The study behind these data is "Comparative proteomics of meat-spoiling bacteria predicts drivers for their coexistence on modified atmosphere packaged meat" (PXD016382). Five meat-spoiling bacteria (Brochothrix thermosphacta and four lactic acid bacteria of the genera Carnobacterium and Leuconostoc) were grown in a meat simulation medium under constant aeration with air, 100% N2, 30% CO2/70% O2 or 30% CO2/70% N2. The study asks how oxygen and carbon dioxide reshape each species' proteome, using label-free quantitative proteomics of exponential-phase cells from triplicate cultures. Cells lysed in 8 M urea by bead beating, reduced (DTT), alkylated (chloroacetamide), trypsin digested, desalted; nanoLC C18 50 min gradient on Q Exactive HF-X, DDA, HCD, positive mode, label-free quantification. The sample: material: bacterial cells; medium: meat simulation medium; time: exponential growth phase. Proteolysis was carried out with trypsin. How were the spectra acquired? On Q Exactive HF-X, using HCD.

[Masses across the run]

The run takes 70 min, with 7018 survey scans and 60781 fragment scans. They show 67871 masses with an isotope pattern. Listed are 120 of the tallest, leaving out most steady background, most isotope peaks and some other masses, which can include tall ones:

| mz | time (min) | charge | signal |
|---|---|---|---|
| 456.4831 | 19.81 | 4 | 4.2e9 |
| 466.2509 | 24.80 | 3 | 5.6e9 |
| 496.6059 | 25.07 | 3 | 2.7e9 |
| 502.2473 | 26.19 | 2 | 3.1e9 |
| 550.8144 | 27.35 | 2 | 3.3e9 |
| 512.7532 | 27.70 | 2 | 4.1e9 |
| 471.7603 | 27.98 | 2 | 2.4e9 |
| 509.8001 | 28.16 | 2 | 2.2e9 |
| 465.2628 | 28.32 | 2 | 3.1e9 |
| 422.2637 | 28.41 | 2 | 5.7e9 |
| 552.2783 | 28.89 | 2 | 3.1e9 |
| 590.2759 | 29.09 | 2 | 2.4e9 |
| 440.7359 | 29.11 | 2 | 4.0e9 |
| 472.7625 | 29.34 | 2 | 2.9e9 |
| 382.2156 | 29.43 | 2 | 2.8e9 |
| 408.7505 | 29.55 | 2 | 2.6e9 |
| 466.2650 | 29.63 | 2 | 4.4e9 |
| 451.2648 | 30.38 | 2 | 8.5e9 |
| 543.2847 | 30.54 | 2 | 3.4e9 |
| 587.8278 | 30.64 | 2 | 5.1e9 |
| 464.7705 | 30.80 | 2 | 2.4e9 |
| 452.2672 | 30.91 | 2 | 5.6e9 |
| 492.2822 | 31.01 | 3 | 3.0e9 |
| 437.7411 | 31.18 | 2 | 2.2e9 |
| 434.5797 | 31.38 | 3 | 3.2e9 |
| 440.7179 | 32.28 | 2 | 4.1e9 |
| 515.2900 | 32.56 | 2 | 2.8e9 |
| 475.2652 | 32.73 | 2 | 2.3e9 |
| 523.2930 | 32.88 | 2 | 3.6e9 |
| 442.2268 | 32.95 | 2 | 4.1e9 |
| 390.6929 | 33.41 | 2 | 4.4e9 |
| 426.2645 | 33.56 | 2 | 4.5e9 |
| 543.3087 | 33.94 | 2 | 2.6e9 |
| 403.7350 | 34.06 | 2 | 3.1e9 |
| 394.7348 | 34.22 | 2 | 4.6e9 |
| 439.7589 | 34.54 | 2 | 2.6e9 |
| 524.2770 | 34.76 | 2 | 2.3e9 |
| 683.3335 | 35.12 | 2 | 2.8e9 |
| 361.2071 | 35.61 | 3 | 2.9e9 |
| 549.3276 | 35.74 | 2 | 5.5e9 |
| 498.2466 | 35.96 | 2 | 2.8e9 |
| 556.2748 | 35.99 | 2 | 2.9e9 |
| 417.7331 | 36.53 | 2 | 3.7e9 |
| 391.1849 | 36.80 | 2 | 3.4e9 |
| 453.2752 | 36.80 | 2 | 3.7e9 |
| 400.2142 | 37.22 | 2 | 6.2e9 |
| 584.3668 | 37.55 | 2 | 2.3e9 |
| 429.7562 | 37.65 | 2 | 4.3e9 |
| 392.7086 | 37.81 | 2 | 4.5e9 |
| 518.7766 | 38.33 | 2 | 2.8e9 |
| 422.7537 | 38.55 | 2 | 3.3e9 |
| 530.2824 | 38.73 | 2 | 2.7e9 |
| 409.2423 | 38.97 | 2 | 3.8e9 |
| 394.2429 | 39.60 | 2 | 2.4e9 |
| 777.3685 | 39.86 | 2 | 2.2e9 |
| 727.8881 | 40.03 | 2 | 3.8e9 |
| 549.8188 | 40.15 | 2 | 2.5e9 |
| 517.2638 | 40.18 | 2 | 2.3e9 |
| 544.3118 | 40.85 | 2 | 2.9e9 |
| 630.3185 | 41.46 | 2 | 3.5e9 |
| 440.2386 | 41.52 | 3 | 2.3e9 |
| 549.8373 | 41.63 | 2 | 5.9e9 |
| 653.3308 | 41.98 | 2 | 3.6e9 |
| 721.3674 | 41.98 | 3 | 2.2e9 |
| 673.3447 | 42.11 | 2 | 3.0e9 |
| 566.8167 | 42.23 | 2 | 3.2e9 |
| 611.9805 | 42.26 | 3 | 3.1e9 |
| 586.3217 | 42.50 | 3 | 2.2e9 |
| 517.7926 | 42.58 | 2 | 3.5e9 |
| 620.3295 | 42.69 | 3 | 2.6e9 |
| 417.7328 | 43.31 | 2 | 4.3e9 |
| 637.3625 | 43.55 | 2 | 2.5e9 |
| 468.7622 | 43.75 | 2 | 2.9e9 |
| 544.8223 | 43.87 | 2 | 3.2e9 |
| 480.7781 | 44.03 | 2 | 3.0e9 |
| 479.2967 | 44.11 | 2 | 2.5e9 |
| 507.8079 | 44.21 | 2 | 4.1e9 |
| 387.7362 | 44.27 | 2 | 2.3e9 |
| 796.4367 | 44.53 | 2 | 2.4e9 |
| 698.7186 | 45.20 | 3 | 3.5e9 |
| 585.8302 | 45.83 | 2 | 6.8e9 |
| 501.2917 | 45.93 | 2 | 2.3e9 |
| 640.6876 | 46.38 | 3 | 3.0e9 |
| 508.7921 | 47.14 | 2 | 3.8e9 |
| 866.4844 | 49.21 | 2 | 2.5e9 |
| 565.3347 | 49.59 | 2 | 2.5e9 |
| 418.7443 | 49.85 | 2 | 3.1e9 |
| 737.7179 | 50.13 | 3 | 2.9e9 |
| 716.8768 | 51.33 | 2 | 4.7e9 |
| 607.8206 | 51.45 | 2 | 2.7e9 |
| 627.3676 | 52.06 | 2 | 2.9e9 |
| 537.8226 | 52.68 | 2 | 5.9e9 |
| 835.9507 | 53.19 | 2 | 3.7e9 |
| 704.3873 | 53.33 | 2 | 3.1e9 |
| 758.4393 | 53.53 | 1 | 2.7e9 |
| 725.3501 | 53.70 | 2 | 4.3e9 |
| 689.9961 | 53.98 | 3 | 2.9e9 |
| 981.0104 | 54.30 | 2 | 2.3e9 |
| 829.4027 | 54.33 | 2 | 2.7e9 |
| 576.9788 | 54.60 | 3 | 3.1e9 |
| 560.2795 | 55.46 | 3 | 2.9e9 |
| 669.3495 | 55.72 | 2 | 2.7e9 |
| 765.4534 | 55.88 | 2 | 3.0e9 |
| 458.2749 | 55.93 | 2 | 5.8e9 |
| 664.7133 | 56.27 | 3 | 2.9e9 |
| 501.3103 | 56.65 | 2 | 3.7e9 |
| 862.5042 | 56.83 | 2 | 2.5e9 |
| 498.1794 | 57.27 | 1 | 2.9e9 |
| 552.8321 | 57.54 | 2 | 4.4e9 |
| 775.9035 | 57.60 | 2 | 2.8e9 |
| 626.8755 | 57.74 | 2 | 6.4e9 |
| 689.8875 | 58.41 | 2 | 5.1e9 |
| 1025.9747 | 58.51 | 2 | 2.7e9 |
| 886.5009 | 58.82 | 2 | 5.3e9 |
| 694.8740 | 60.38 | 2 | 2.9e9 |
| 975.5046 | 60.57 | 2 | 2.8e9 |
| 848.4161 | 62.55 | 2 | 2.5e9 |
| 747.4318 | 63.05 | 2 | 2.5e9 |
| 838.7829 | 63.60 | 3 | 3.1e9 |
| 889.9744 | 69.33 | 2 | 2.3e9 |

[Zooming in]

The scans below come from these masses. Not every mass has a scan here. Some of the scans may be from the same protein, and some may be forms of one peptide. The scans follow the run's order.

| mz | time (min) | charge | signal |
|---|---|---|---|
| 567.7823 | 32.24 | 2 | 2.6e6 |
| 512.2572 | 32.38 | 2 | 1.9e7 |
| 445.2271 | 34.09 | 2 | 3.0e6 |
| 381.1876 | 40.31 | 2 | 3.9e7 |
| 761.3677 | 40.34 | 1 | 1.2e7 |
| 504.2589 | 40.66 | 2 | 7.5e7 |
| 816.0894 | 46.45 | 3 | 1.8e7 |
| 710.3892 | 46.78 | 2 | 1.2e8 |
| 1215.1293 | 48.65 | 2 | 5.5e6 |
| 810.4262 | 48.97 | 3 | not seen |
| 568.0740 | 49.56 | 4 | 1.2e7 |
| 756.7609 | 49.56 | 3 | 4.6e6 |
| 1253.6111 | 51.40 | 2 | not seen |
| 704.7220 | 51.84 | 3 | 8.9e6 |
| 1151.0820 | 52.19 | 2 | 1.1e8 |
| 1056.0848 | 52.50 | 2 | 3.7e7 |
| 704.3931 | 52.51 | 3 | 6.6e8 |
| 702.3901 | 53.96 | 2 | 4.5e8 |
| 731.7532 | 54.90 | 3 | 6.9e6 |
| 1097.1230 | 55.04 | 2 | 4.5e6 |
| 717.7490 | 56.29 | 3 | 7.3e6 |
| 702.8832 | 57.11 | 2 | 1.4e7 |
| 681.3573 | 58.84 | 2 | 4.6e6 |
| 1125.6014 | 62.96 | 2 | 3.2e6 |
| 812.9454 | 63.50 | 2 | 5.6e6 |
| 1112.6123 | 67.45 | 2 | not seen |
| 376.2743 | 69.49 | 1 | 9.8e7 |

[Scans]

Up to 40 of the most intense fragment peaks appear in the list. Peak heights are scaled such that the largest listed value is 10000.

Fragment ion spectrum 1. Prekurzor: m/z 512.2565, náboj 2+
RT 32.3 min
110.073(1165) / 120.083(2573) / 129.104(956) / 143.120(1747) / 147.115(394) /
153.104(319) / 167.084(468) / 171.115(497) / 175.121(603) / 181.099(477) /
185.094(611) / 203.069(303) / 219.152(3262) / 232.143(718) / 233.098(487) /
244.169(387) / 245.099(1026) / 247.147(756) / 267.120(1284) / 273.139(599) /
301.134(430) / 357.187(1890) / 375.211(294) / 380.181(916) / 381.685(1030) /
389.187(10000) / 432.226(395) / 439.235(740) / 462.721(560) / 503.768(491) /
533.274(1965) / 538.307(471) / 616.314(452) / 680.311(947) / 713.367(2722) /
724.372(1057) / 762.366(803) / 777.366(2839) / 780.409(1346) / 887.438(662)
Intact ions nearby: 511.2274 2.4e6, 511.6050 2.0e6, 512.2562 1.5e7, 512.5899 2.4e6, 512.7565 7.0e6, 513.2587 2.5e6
Assignments: 175.121: y1+ +R, 232.143: y2+ +G, 432.226: y4+ +AE, 533.274: y5+ +T, 680.311: y6+ +M[Oxidation], 777.366: y7+ +P, 389.187: y7++, 462.721: y8++ +F, 247.147: b2+ +VF, 616.314: y6-CH4SO+, 713.367: y7-CH4SO+, 357.187: y7-CH4SO++, 380.181: y7-H2O++, 219.152: a2+, 245.099: PM[Oxidation] internal, 120.083: immonium F
Shortlist: {"VFPM[Oxidation]TAEGR": "99%"}

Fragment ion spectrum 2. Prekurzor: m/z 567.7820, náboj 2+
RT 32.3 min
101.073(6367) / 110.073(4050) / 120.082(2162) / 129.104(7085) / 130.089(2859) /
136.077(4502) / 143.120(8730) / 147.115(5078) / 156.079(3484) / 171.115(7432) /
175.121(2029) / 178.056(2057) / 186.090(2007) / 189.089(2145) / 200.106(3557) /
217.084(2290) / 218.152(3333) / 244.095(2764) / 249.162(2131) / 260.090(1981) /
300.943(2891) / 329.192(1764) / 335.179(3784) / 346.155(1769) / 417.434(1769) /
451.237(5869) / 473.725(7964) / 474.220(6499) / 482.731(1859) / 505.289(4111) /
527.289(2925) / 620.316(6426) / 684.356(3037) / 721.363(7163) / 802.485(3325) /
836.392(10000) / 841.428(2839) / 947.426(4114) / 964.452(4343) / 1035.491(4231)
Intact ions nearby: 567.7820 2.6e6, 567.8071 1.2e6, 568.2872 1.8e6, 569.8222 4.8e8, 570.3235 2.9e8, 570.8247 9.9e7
Assignments: 147.115: y1+ +K, 335.179: y3+ +GM, 505.289: y5+ +GL, 620.316: y6+ +N[Deamidated], 721.363: y7+ +T, 836.392: y8+ +D, 964.452: y9+ +Q, 482.731: y9++, 1035.491: y10+ +A, 171.115: b2+ +VA, 129.104: y1-H2O+, 130.089: y1-NH3+, 947.426: y9-NH3+, 473.725: y9-H2O++, 474.220: y9-NH3++, 143.120: a2+, 189.089: DT-CO internal, 200.106: AQ internal, 217.084: DT internal, 244.095: QD internal, 101.073: immonium Q
Shortlist: {"VAQDTN[Deamidated]GLGMK": "99%"}

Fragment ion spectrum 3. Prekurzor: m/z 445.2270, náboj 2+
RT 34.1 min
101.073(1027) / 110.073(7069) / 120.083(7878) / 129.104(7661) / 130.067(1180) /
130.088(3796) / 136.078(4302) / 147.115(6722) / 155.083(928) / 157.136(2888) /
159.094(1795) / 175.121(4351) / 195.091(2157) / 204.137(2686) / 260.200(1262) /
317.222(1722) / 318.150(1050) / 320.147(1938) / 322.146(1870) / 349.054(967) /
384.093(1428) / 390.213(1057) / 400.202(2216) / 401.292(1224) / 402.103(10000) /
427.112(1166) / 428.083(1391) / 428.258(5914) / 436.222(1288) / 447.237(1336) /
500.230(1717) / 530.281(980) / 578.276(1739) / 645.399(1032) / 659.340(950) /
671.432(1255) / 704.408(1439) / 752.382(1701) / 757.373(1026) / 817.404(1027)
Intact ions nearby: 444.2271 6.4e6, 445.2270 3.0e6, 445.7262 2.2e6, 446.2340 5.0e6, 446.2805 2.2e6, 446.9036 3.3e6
Assignments: 147.115: y1+ +K, 204.137: y2+ +G, 390.213: y3+ +W, 752.382: y7+, 195.091: b2+ +HG, 500.230: b5+ +TGF, 129.104: y1-H2O+, 130.088: y1-NH3+, 436.222: p-H2O++, 110.073: immonium H, 120.083: immonium F, 159.094: immonium W
Shortlist: {"HGTGFWGK": "99%"}

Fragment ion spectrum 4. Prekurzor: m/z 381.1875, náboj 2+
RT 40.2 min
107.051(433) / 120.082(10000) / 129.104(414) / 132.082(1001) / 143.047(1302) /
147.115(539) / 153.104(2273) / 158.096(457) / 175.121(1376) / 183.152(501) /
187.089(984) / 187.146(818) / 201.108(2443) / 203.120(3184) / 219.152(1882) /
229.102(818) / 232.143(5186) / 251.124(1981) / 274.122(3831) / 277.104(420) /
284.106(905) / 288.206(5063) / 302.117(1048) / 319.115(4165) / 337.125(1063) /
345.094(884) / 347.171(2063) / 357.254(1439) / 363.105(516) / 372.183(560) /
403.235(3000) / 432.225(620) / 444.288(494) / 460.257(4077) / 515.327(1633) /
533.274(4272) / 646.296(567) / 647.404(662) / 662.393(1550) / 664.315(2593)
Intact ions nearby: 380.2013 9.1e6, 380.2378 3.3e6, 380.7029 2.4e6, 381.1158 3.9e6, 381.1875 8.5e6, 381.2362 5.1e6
Against scan 1, the neutral mass is about 262.14 Da lighter. Recurring here: that scan's y1+, y2+, y4+ and y5+.
Assignments: 175.121: y1+ +R, 232.143: y2+ +G, 432.225: y4+ +AE, 533.274: y5+ +T, 664.315: y6+ +M, 229.102: b2+ +PM, 158.096: y1-NH3+, 201.108: a2+, 372.183: p-H2O++
Shortlist: {"PMTAEGR": "99%"}

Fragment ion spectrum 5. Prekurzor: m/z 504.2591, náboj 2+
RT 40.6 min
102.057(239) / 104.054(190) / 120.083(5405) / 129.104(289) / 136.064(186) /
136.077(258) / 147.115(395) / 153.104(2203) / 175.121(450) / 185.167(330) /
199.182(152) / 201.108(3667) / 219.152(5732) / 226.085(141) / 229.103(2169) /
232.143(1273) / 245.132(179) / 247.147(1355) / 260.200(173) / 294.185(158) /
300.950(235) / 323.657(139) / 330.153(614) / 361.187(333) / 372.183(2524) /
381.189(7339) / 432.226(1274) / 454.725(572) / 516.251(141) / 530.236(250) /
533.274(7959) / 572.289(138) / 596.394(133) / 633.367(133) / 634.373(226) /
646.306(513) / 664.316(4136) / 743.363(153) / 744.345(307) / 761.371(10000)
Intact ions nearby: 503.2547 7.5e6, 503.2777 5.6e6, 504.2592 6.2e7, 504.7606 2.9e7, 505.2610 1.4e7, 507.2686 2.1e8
Against scan 1, the neutral mass is about 15.99 Da lighter. Shared peaks include that scan's b2+, y1+, y2+, y4+ and y5+. Moved by the same mass, divided by the ion's charge: that scan's y6+ to 664.316, y7+ to 761.371, y7++ to 381.189, y8++ to 454.725.
Assignments: 175.121: y1+ +R, 232.143: y2+ +G, 361.187: y3+ +E, 432.226: y4+ +A, 533.274: y5+ +T, 664.316: y6+ +M, 761.371: y7+ +P, 381.189: y7++, 454.725: y8++ +F, 247.147: b2+ +VF, 516.251: y5-NH3+, 646.306: y6-H2O+, 323.657: y6-H2O++, 743.363: y7-H2O+, 744.345: y7-NH3+, 372.183: y7-H2O++, 219.152: a2+, 201.108: PM-CO internal, 229.103: PM internal, 245.132: FP internal, 330.153: PMT internal, 530.236: PMTAE internal, 102.057: immonium E, 104.054: immonium M, 120.083: immonium F
Shortlist: {"VFPMTAEGR": "99%"}

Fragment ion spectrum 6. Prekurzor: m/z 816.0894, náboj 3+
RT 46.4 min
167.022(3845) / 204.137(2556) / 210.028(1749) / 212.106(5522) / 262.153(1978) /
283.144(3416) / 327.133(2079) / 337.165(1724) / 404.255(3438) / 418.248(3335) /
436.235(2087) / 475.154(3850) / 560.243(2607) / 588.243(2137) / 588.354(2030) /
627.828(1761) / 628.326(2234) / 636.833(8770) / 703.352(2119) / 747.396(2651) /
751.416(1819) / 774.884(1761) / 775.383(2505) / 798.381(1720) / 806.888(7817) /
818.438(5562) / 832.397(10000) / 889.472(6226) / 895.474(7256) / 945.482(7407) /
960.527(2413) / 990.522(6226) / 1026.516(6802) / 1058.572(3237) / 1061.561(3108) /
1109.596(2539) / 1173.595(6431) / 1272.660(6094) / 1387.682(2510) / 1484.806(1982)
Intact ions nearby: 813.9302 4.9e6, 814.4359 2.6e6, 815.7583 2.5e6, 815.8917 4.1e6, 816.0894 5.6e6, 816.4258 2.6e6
Assignments: 204.137: y2+ +GK, 404.255: y4+ +SL, 747.396: y7+ +DEV, 818.438: y8+ +A, 889.472: y9+ +A, 990.522: y10+ +T, 1061.561: y11+ +A, 1272.660: y13+ +PN, 636.833: y13++, 1387.682: y14+ +D, 703.352: b6+, 832.397: b7+ +E, 945.482: b8+ +I, 1058.572: b9+ +I, 1173.595: b10+ +D, 436.235: y9-H2O++, 627.828: y13-H2O++, 628.326: y13-NH3++, 1109.596: b10-CH4SO+, 212.106: PN internal, 283.144: PNA internal, 327.133: DPN internal
Shortlist: {"KM[Oxidation]IENAEIIDPNATAADEVSLGK via the M+1 peak": "99%"}

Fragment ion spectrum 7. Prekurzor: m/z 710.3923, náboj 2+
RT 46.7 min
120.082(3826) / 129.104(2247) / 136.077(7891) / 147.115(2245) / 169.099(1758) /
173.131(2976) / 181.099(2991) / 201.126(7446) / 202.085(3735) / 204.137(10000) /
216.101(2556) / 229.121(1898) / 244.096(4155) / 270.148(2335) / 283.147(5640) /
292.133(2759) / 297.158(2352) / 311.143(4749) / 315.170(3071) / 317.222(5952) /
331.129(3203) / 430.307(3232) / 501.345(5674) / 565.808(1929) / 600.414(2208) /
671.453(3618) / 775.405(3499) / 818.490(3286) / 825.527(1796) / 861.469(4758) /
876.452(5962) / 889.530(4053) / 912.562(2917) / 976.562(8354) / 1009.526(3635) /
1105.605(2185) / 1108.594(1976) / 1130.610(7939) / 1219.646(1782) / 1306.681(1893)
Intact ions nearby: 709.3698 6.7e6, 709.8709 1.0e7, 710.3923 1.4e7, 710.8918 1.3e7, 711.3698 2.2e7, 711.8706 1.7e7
Assignments: 147.115: y1+ +K, 204.137: y2+ +G, 317.222: y3+ +L, 430.307: y4+ +L, 501.345: y5+ +A, 600.414: y6+ +V, 671.453: y7+ +A, 818.490: y8+ +M[Oxidation], 889.530: y9+ +A, 976.562: y10+ +S, 1105.605: y11+ +E, 1219.646: y12+ +N, 1306.681: y13+ +S, 201.126: b2+ +IS, 315.170: b3+ +N, 129.104: y1-H2O+, 825.527: y9-CH4SO+, 912.562: y10-CH4SO+, 297.158: b3-H2O+, 173.131: a2+, 202.085: SN internal, 216.101: NE-CO internal, 244.096: NE internal, 331.129: SNE internal
Shortlist: {"ISNESAM[Oxidation]AVALLGK": "90%"}

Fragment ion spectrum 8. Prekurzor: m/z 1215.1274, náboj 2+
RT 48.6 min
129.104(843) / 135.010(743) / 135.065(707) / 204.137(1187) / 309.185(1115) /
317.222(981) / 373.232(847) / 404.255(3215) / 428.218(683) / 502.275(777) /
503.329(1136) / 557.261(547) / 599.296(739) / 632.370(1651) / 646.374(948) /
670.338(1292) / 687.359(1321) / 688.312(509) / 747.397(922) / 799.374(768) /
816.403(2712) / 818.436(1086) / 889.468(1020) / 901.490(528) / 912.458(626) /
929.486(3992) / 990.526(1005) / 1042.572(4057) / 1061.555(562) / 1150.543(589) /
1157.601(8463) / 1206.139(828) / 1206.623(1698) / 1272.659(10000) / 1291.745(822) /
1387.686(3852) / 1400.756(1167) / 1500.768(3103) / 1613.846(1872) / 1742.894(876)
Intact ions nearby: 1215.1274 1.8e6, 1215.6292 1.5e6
Assignments: 204.137: y2+ +GK, 317.222: y3+ +L, 404.255: y4+ +S, 503.329: y5+ +V, 632.370: y6+ +E, 747.397: y7+ +D, 818.436: y8+ +A, 889.468: y9+ +A, 990.526: y10+ +T, 1061.555: y11+ +A, 1272.659: y13+ +PN, 1387.686: y14+ +D, 1500.768: y15+ +I, 1613.846: y16+ +I, 1742.894: y17+ +E, 373.232: b3+ +KMI, 502.275: b4+ +E, 687.359: b6+ +NA, 816.403: b7+ +E, 929.486: b8+ +I, 1042.572: b9+ +I, 1157.601: b10+ +D, 129.104: y1-H2O+, 599.296: b5-NH3+, 670.338: b6-NH3+, 799.374: b7-NH3+, 912.458: b8-NH3+, 901.490: a8+, 1206.623: p-NH3++, 428.218: IENA internal
Shortlist: {"KMIENAEIIDPNATAADEVSLGK": "99%"}

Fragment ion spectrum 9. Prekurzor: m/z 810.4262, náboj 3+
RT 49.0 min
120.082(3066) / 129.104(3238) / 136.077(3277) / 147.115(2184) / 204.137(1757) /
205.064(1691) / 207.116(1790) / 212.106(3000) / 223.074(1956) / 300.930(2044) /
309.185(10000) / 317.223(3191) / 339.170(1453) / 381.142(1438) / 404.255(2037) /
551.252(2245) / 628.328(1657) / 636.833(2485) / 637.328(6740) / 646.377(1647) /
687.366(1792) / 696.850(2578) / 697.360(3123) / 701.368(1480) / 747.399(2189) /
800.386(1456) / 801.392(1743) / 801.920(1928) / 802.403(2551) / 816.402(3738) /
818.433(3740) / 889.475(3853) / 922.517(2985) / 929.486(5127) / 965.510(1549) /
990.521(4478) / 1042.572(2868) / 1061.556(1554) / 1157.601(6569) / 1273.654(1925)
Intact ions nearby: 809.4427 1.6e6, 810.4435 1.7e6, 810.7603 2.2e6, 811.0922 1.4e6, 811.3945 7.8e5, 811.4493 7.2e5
The same neutral mass as scan 8, in a different charge state and at about the same time. Shared peaks include that scan's y2+, y3+, y4+, y7+, y8+, y9+, y10+ and y11+.
Assignments: 147.115: y1+ +K, 204.137: y2+ +G, 317.223: y3+ +L, 404.255: y4+ +S, 747.399: y7+ +DEV, 818.433: y8+ +A, 889.475: y9+ +A, 990.521: y10+ +T, 1061.556: y11+ +A, 636.833: y13++ +PN, 816.402: b7+, 929.486: b8+ +I, 1042.572: b9+ +I, 1157.601: b10+ +D, 129.104: y1-H2O+, 212.106: PN internal
Shortlist: {"KMIENAEIIDPNATAADEVSLGK": "99%"}

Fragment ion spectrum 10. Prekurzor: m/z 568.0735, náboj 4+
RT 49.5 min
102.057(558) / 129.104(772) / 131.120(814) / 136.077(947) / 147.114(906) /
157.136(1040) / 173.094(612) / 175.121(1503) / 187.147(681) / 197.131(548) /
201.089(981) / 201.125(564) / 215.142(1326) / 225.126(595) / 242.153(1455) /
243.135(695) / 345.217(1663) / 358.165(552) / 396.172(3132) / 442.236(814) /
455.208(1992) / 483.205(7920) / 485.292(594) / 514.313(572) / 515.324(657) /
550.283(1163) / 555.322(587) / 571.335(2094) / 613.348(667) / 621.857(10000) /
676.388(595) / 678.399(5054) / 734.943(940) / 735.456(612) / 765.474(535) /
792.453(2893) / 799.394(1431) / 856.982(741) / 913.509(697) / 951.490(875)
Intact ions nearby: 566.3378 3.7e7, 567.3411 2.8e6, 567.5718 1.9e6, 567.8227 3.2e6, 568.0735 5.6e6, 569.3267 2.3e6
Assignments: 175.121: y1+ +R, 514.313: y8++, 571.335: y9++ +N, 621.857: y10++ +T, 678.399: y11++ +I, 734.943: y12++ +L, 792.453: y13++ +D, 856.982: y14++ +E, 242.153: b2+ +LQ, 442.236: b4+ +AE, 555.322: b5+ +L, 799.394: b7+ +ED, 613.348: y10-NH3++, 225.126: b2-NH3+, 173.094: AE-CO internal, 187.147: IT-CO internal, 197.131: IT-H2O internal, 201.089: AE internal, 215.142: IT internal, 243.135: EL internal, 358.165: LED internal, 102.057: immonium E
Shortlist: {"LQAELEDLITNQRPEITKR via the M+2 peak": "99%"}

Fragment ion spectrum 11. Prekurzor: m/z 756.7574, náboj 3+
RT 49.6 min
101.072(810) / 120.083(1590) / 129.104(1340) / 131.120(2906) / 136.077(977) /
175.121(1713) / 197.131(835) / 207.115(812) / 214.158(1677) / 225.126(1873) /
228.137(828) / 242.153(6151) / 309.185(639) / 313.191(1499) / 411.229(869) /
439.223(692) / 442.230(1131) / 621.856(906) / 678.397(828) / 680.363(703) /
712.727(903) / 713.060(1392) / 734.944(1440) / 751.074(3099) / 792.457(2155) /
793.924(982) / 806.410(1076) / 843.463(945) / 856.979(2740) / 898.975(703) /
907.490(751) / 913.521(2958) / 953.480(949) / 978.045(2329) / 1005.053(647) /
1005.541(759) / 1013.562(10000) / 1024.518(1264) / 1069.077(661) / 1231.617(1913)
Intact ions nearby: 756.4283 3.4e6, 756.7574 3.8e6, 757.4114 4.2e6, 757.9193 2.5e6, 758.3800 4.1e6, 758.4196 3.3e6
Assignments: 175.121: y1+ +R, 621.856: y10++, 678.397: y11++ +I, 734.944: y12++ +L, 792.457: y13++ +D, 856.979: y14++ +E, 913.521: y15++ +L, 978.045: y16++ +E, 1013.562: y17++ +A, 242.153: b2+ +LQ, 313.191: b3+ +A, 1005.053: y17-NH3++, 1069.077: y18-NH3++, 225.126: b2-NH3+, 214.158: a2+, 101.072: immonium Q
Shortlist: {"LQAELEDLITNQRPEITKR via the M+1 peak": "99%"}

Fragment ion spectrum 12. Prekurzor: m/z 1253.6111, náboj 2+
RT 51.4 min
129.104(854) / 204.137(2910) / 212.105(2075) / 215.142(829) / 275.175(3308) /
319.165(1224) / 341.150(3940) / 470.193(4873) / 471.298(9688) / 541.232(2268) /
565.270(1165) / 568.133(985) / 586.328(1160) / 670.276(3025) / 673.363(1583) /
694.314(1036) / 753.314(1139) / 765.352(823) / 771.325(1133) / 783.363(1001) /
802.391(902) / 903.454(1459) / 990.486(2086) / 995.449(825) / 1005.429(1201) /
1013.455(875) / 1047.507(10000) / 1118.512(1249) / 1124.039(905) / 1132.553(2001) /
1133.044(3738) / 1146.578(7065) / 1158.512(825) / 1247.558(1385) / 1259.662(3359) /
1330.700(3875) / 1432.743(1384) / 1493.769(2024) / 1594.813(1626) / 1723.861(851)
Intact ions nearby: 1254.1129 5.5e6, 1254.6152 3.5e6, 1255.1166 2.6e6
Assignments: 204.137: y2+ +GK, 275.175: y3+ +A, 471.298: y5+ +PV, 586.328: y6+ +D, 673.363: y7+ +S, 903.454: y9+ +TE, 990.486: y10+ +S, 1047.507: y11+ +G, 1146.578: y12+ +V, 1259.662: y13+ +I, 1330.700: y14+ +A, 1493.769: y15+ +Y, 1594.813: y16+ +T, 1723.861: y17+ +E, 1132.553: y22++, 783.363: b7+, 1013.455: b9+ +ET, 1247.558: b11+ +YA, 129.104: y1-H2O+, 1124.039: y22-NH3++, 565.270: b5-H2O+, 694.314: b6-H2O+, 765.352: b7-H2O+, 995.449: b9-H2O+, 1158.512: b10-H2O+, 215.142: a2+, 212.105: PN internal, 341.150: PNE internal, 470.193: PNEE internal, 541.232: PNEEA internal, 670.276: PNEEAE internal
Shortlist: {"ELPNEEAETYAIVGSTESDPVAGK": "99%"}

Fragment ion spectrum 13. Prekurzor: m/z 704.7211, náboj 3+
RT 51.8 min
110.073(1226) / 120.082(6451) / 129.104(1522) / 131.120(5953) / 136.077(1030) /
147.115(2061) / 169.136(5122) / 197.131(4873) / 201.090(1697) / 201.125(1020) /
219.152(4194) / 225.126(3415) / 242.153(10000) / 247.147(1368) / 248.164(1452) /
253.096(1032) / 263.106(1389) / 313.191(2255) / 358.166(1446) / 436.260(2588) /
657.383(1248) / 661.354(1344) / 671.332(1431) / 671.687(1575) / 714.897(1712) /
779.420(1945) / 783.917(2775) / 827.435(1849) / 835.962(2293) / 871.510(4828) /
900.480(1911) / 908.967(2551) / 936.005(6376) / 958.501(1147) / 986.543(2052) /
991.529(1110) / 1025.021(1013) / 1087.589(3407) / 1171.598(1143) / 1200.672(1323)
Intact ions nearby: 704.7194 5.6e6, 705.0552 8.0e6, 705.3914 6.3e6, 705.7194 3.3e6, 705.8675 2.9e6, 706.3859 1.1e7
Assignments: 147.115: y1+ +K, 248.164: y2+ +T, 871.510: y7+, 436.260: y7++, 986.543: y8+ +N[Deamidated], 1087.589: y9+ +T, 1200.672: y10+ +I, 657.383: y11++ +L, 714.897: y12++ +D, 779.420: y13++ +E, 835.962: y14++ +L, 900.480: y15++ +E, 936.005: y16++ +A, 242.153: b2+ +LQ, 313.191: b3+ +A, 129.104: y1-H2O+, 991.529: y17-NH3++, 225.126: b2-NH3+, 201.090: AE internal, 358.166: LED internal
Shortlist: {"LQAELEDLITN[Deamidated]QRPEITK": "99%"}

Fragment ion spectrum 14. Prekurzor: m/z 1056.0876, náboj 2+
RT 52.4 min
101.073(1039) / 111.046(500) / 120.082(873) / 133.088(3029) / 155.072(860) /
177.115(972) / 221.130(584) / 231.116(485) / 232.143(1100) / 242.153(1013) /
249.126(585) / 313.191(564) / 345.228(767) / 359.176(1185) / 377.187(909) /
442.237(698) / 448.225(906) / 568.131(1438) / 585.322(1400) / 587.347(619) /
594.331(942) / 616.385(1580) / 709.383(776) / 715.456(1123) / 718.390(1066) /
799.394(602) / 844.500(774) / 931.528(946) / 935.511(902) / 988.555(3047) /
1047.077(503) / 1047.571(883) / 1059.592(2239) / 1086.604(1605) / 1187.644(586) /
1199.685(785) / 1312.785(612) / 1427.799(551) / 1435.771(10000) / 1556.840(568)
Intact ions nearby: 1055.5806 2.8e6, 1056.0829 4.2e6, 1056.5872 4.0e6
Relative to scan 13, the neutral mass is about 0.98 Da lighter. The peaks in common include that scan's b2+ and b3+. Moved by the same mass, divided by the ion's charge: scan 13's y9+ to 1086.604, y10+ to 1199.685, y16++ to 935.511.
Assignments: 587.347: y5+, 1086.604: y9+, 1199.685: y10+ +I, 1312.785: y11+ +L, 1427.799: y12+ +D, 1556.840: y13+ +E, 935.511: y16++ +AEL, 242.153: b2+ +LQ, 313.191: b3+ +A, 442.237: b4+ +E, 799.394: b7+ +LED, 1047.077: p-H2O++, 1047.571: p-NH3++, 101.073: immonium Q
Shortlist: {"LQAELEDLITNQRPEITK": "99%"}

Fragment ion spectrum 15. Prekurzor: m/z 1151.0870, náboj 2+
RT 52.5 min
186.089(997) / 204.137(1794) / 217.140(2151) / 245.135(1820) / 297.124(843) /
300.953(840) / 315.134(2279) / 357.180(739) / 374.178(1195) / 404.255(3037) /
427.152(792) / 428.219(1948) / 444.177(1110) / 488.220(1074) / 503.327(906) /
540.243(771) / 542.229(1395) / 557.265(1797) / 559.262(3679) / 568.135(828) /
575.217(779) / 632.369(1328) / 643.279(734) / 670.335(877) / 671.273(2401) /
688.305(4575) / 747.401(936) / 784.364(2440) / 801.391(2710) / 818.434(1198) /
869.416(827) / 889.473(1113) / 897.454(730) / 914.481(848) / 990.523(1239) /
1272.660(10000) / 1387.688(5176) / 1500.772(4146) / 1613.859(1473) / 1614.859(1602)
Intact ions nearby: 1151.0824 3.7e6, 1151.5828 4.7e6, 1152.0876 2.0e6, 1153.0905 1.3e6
Relative to scan 8, this peptide measures about 128.08 Da lighter. Recurring here: scan 8's y7+, y8+, y9+, y10+, y13+, y14+, y15+ and y16+. Shifted by that mass: that scan's b8+ to 801.391 (b7+ here), b9+ to 914.481 (b8+ here).
Assignments: 204.137: y2+ +GK, 404.255: y4+ +SL, 503.327: y5+ +V, 632.369: y6+ +E, 747.401: y7+ +D, 818.434: y8+ +A, 889.473: y9+ +A, 990.523: y10+ +T, 1272.660: y13+ +PNA, 1387.688: y14+ +D, 1500.772: y15+ +I, 1613.859: y16+ +I, 245.135: b2+ +MI, 374.178: b3+ +E, 488.220: b4+ +N, 559.262: b5+ +A, 688.305: b6+ +E, 801.391: b7+ +I, 914.481: b8+ +I, 542.229: b5-NH3+, 671.273: b6-NH3+, 784.364: b7-NH3+, 897.454: b8-NH3+, 217.140: a2+, 186.089: NA internal, 297.124: ENA-H2O internal, 315.134: ENA internal, 357.180: IEN internal, 428.219: IENA internal, 444.177: ENAE internal, 1614.859: y16+ 13C
Shortlist: {"MIENAEIIDPNATAADEVSLGK": "99%"}

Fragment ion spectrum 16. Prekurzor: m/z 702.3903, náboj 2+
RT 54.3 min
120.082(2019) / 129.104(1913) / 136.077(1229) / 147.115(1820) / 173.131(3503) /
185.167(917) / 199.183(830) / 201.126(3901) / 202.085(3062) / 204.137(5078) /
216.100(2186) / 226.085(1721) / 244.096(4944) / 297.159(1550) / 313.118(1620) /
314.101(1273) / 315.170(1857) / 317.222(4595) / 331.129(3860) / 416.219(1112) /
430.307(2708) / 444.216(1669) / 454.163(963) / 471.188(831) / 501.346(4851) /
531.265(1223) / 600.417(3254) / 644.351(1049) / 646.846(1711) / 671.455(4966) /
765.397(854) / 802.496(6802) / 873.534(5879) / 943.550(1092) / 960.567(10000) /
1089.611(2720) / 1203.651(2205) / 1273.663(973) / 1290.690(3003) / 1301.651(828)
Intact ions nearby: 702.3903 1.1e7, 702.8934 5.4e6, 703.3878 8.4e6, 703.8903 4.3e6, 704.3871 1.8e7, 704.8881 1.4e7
Relative to scan 7, this peptide measures about 16.00 Da lighter. The peaks in common include that scan's b3+, y1+, y2+, y3+, y4+, y5+, y6+ and y7+. Shifted by that mass: scan 7's y8+ to 802.496, y9+ to 873.534, y10+ to 960.567, y11+ to 1089.611, y12+ to 1203.651.
Assignments: 147.115: y1+ +K, 204.137: y2+ +G, 317.222: y3+ +L, 430.307: y4+ +L, 501.346: y5+ +A, 600.417: y6+ +V, 671.455: y7+ +A, 802.496: y8+ +M, 873.534: y9+ +A, 960.567: y10+ +S, 1089.611: y11+ +E, 1203.651: y12+ +N, 1290.690: y13+ +S, 201.126: b2+ +IS, 315.170: b3+ +N, 444.216: b4+ +E, 129.104: y1-H2O+, 1273.663: y13-NH3+, 297.159: b3-H2O+, 173.131: a2+, 416.219: a4+, 202.085: SN internal, 216.100: NE-CO internal, 226.085: NE-H2O internal, 244.096: NE internal, 313.118: SNE-H2O internal, 331.129: SNE internal
Shortlist: {"ISNESAMAVALLGK": "99%"}

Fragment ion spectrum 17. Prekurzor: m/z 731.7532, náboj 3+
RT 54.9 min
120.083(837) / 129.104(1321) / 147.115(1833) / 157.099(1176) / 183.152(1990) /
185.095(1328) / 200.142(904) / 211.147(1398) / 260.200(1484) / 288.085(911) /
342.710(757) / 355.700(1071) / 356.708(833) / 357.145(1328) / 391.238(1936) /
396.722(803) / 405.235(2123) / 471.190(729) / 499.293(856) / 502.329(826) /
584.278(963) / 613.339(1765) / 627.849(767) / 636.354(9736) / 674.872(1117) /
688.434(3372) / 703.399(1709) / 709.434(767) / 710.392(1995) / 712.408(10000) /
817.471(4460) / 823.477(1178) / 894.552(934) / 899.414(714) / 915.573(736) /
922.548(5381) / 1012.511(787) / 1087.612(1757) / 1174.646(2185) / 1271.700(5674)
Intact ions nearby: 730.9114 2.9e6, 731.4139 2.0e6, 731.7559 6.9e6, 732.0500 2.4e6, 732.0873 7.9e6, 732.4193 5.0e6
Assignments: 147.115: y1+ +K, 260.200: y2+ +L, 502.329: y4+ +EI, 688.434: y6+ +SV, 1087.612: y10+, 1174.646: y11+ +S, 1271.700: y12+ +P, 636.354: y12++, 157.099: b2+ +VG, 499.293: b5+ +DKV, 613.339: b6+ +N, 712.408: b7+ +V, 356.708: b7++, 405.235: b8++ +P, 922.548: b9+ +L, 396.722: b8-NH3++, 129.104: a2+, 894.552: a9+, 183.152: PL-CO internal, 185.095: PS internal, 211.147: PL internal, 357.145: PSGD internal, 471.190: PSGDN internal, 584.278: PSGDNI internal
Shortlist: {"VGDKVNVPLPSGDNISVEILK": "99%"}

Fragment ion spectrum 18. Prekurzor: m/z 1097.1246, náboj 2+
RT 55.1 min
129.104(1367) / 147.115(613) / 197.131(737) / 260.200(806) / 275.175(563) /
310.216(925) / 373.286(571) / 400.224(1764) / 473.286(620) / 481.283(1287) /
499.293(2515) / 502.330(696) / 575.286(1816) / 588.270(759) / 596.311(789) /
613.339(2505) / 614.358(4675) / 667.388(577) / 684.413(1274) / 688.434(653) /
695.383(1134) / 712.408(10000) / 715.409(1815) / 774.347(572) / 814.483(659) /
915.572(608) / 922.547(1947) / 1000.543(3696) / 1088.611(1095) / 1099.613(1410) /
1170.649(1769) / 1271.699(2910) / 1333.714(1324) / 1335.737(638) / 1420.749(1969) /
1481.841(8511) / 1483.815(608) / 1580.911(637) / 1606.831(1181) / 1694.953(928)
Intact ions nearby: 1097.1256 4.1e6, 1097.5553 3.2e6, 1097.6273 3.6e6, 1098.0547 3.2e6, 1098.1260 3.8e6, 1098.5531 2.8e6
Same neutral mass as scan 17, at another charge and at about the same time. Recurring here: scan 17's b6+, b7+, b9+, y1+, y2+, y4+, y6+ and y12+.
Assignments: 147.115: y1+ +K, 260.200: y2+ +L, 373.286: y3+ +I, 502.330: y4+ +E, 688.434: y6+ +SV, 1271.699: y12+, 1481.841: y14+ +PL, 1580.911: y15+ +V, 1694.953: y16+ +N, 400.224: b4+, 499.293: b5+ +V, 613.339: b6+ +N, 712.408: b7+ +V, 922.547: b9+ +PL, 481.283: b5-H2O+, 596.311: b6-NH3+, 695.383: b7-NH3+, 129.104: a2+, 684.413: a7+, 1088.611: p-NH3++, 197.131: VP internal, 310.216: VPL internal
Shortlist: {"VGDKVNVPLPSGDNISVEILK": "99%"}
Looks chimeric with: GAVSDSAWSYAVGEVTPEIQK, 2+, precursor 1097.55. Ions: 275.175: y2+, 588.270: b7+, 614.358: y5+, 715.409: y6+, 774.347: b8+, 814.483: y7+, 1000.543: y9+, 1099.613: y10+, 1170.649: y11+, 1333.714: y12+, 1420.749: y13+, 1606.831: y14+

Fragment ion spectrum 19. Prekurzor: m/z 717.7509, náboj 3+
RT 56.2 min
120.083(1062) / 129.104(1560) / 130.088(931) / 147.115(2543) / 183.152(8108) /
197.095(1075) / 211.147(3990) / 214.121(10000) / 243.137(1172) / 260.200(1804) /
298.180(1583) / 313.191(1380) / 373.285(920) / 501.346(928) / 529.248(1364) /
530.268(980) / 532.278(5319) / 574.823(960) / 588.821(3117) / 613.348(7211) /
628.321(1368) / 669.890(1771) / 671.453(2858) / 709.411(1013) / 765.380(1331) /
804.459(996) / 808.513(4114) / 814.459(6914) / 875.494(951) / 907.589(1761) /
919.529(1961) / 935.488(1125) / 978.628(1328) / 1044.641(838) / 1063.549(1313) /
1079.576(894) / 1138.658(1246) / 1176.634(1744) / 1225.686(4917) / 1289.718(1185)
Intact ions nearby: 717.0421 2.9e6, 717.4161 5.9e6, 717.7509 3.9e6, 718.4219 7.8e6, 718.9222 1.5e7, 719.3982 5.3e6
Assignments: 147.115: y1+ +K, 1044.641: y9+, 814.459: y15++, 919.529: y17++ +PL, 214.121: b2+ +VN, 313.191: b3+ +V, 129.104: y1-H2O+, 130.088: y1-NH3+, 197.095: b2-NH3+, 298.180: LPS internal
Shortlist: {"VNVPLPSGDNISVEILKVEK via the M+1 peak": "90%"}

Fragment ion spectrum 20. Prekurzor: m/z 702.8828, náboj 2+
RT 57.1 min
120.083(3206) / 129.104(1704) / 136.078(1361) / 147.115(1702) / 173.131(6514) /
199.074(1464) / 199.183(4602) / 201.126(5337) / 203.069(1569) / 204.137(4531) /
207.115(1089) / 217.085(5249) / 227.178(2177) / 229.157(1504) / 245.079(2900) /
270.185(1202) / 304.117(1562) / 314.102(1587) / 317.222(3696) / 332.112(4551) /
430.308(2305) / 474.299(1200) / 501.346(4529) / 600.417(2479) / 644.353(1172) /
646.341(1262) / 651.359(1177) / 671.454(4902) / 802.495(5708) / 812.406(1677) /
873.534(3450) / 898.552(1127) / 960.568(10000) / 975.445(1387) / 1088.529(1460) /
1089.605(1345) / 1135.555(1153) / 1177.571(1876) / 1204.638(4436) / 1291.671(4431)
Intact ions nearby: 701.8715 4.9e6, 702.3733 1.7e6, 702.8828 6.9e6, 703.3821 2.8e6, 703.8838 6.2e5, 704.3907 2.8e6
Relative to scan 16, this peptide measures about 0.98 Da heavier. The peaks in common include scan 16's y4+, y5+, y6+, y7+, y8+, y9+, y10+ and y11+. Shifted by that mass: scan 16's y12+ to 1204.638, y13+ to 1291.671.
Assignments: 147.115: y1+ +K, 204.137: y2+ +G, 317.222: y3+ +L, 430.308: y4+ +L, 501.346: y5+ +A, 600.417: y6+ +V, 671.454: y7+ +A, 802.495: y8+ +M, 873.534: y9+ +A, 960.568: y10+ +S, 1089.605: y11+ +E, 1204.638: y12+ +N[Deamidated], 1291.671: y13+ +S, 646.341: y13++, 201.126: b2+ +IS, 129.104: y1-H2O+, 173.131: a2+, 199.074: ES-H2O internal, 199.183: LL-CO internal, 203.069: SN[Deamidated] internal, 217.085: ES internal, 227.178: LL internal, 245.079: N[Deamidated]E internal, 314.102: SN[Deamidated]E-H2O internal, 332.112: SN[Deamidated]E internal
Shortlist: {"ISN[Deamidated]ESAMAVALLGK": "99%"}

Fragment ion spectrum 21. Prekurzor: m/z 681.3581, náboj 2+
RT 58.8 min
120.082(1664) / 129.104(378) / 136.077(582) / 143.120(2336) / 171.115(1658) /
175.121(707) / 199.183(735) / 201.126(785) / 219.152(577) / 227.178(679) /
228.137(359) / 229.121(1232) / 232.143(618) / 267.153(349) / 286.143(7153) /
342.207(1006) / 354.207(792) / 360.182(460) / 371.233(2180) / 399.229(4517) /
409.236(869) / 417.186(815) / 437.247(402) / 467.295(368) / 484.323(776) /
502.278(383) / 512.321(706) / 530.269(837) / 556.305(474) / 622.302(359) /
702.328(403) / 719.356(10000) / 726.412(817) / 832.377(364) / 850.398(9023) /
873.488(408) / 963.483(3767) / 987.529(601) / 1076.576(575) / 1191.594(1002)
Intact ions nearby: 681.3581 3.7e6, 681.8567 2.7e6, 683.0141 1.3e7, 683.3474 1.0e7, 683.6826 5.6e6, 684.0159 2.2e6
Assignments: 175.121: y1+ +R, 232.143: y2+ +G, 622.302: y5+ +FNE, 719.356: y6+ +P, 360.182: y6++, 850.398: y7+ +M, 963.483: y8+ +I, 1076.576: y9+ +L, 1191.594: y10+ +D, 171.115: b2+ +GI, 286.143: b3+ +D, 399.229: b4+ +L, 702.328: y6-NH3+, 417.186: y7-NH3++, 143.120: a2+, 371.233: a4+, 199.183: LI-CO internal, 201.126: ID-CO internal, 227.178: LI internal, 229.121: ID internal, 342.207: IDL internal, 120.082: immonium F
Shortlist: {"GIDLIMPFNEGR": "99%"}

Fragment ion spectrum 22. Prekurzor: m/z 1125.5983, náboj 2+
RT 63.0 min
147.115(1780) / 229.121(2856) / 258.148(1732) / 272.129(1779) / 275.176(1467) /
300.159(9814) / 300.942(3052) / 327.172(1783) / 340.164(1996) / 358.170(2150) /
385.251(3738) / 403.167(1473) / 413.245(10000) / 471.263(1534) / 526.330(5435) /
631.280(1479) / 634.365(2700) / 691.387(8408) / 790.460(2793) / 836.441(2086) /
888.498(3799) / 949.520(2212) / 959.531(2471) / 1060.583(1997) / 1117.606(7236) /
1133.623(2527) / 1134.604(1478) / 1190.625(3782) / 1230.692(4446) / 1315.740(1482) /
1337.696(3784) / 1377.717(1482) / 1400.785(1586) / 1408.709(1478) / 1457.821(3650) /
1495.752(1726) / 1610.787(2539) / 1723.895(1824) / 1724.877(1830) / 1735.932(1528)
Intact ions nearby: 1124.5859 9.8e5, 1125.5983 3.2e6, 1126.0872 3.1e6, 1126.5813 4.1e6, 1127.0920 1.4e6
Assignments: 147.115: y1+ +K, 275.176: y2+ +Q, 634.365: y5+ +PYV, 691.387: y6+ +G, 790.460: y7+ +V, 1190.625: y11+, 1337.696: y12+ +F, 1495.752: y14+ +SA, 1610.787: y15+ +D, 229.121: b2+ +LD, 300.159: b3+ +A, 413.245: b4+ +I, 526.330: b5+ +I, 258.148: y2-NH3+, 385.251: a4+
Shortlist: {"LDAIIIDSAFGDDIVGPYVQK via the M+1 peak": "99%"}

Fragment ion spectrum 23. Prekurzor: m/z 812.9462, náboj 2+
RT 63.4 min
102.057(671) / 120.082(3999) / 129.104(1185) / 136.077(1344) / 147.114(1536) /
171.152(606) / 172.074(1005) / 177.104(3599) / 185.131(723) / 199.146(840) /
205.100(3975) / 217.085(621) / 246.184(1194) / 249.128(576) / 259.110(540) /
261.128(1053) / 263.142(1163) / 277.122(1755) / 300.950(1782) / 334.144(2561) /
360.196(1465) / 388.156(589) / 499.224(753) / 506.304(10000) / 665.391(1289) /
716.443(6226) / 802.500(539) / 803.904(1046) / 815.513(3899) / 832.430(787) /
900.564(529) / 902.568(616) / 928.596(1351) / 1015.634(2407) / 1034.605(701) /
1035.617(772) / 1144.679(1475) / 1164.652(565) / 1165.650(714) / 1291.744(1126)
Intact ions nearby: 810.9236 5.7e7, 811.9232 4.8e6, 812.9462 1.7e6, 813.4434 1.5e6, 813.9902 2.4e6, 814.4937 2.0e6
Assignments: nothing assigned
Shortlist: none found

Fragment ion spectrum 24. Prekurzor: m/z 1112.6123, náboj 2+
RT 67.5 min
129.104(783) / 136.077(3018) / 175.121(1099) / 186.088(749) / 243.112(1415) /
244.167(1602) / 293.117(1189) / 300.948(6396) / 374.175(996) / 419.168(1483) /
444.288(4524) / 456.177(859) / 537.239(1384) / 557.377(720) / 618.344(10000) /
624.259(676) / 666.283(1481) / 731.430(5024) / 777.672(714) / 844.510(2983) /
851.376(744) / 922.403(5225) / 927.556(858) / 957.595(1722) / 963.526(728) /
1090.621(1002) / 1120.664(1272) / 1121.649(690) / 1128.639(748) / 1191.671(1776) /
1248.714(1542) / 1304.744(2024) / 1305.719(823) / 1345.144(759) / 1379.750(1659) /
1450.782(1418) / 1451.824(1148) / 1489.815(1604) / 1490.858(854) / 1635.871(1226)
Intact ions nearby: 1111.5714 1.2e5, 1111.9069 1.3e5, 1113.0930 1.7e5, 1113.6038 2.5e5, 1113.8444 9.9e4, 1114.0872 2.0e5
Assignments: nothing assigned
Shortlist: no peptide assigned

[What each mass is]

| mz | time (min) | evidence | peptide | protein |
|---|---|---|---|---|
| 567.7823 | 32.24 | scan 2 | VAQDTN[Deamidated]GLGMK | LysR family transcriptional regulator (A0A9Q3SY51) |
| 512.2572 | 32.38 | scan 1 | VFPM[Oxidation]TAEGR | greA |
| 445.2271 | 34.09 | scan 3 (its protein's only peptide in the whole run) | HGTGFWGK | Hydrolase (A0ABM9V0R1) (rests on one peptide) |
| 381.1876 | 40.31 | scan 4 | PMTAEGR | greA |
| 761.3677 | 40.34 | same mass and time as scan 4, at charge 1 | PMTAEGR | greA |
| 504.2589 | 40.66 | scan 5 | VFPMTAEGR | greA |
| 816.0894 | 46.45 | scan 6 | KM[Oxidation]IENAEIIDPNATAADEVSLGK via the M+1 peak | greA |
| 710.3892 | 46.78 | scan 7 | ISNESAM[Oxidation]AVALLGK | greA |
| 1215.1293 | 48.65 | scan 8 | KMIENAEIIDPNATAADEVSLGK | greA |
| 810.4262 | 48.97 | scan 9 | KMIENAEIIDPNATAADEVSLGK | greA |
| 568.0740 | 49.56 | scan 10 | LQAELEDLITNQRPEITKR via the M+2 peak | greA |
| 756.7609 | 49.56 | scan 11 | LQAELEDLITNQRPEITKR via the M+1 peak | greA |
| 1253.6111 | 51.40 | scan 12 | ELPNEEAETYAIVGSTESDPVAGK | greA |
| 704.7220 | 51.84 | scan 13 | LQAELEDLITN[Deamidated]QRPEITK | greA |
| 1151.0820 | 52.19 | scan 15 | MIENAEIIDPNATAADEVSLGK | greA |
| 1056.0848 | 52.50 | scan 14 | LQAELEDLITNQRPEITK | greA |
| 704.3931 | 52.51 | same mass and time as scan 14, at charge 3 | LQAELEDLITNQRPEITK | greA |
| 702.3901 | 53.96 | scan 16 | ISNESAMAVALLGK | greA |
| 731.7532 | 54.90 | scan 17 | VGDKVNVPLPSGDNISVEILK | greA |
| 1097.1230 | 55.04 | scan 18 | VGDKVNVPLPSGDNISVEILK | greA |
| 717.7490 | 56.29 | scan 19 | VNVPLPSGDNISVEILKVEK via the M+1 peak | greA |
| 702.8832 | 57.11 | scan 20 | ISN[Deamidated]ESAMAVALLGK | greA |
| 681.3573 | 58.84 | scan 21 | GIDLIMPFNEGR | LysR family transcriptional regulator (A0A9Q3SY51) |
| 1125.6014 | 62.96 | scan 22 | LDAIIIDSAFGDDIVGPYVQK via the M+1 peak | LysR family transcriptional regulator (A0A9Q3SY51) |
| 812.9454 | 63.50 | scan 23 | no label | - |
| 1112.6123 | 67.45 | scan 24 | no label | - |
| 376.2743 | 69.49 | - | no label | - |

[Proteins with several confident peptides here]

- Scans 1, 4, 5, 6, 7, 8, 9, 10, 11, 12, 13, 14, 15, 16, 17, 18, 19 and 20: 10 peptides of Transcription elongation factor GreA (greA, A0AB35FXM0). These scans cover residues 6-14, 17-35, 70-92, 98-135 and 137-160 of its 160 residues.
- Scans 2, 21 and 22: 3 peptides of LysR family transcriptional regulator (KIJ12_04020, A0A9Q3SY51). These scans cover residues 131-163 and 258-268 of its 296 residues.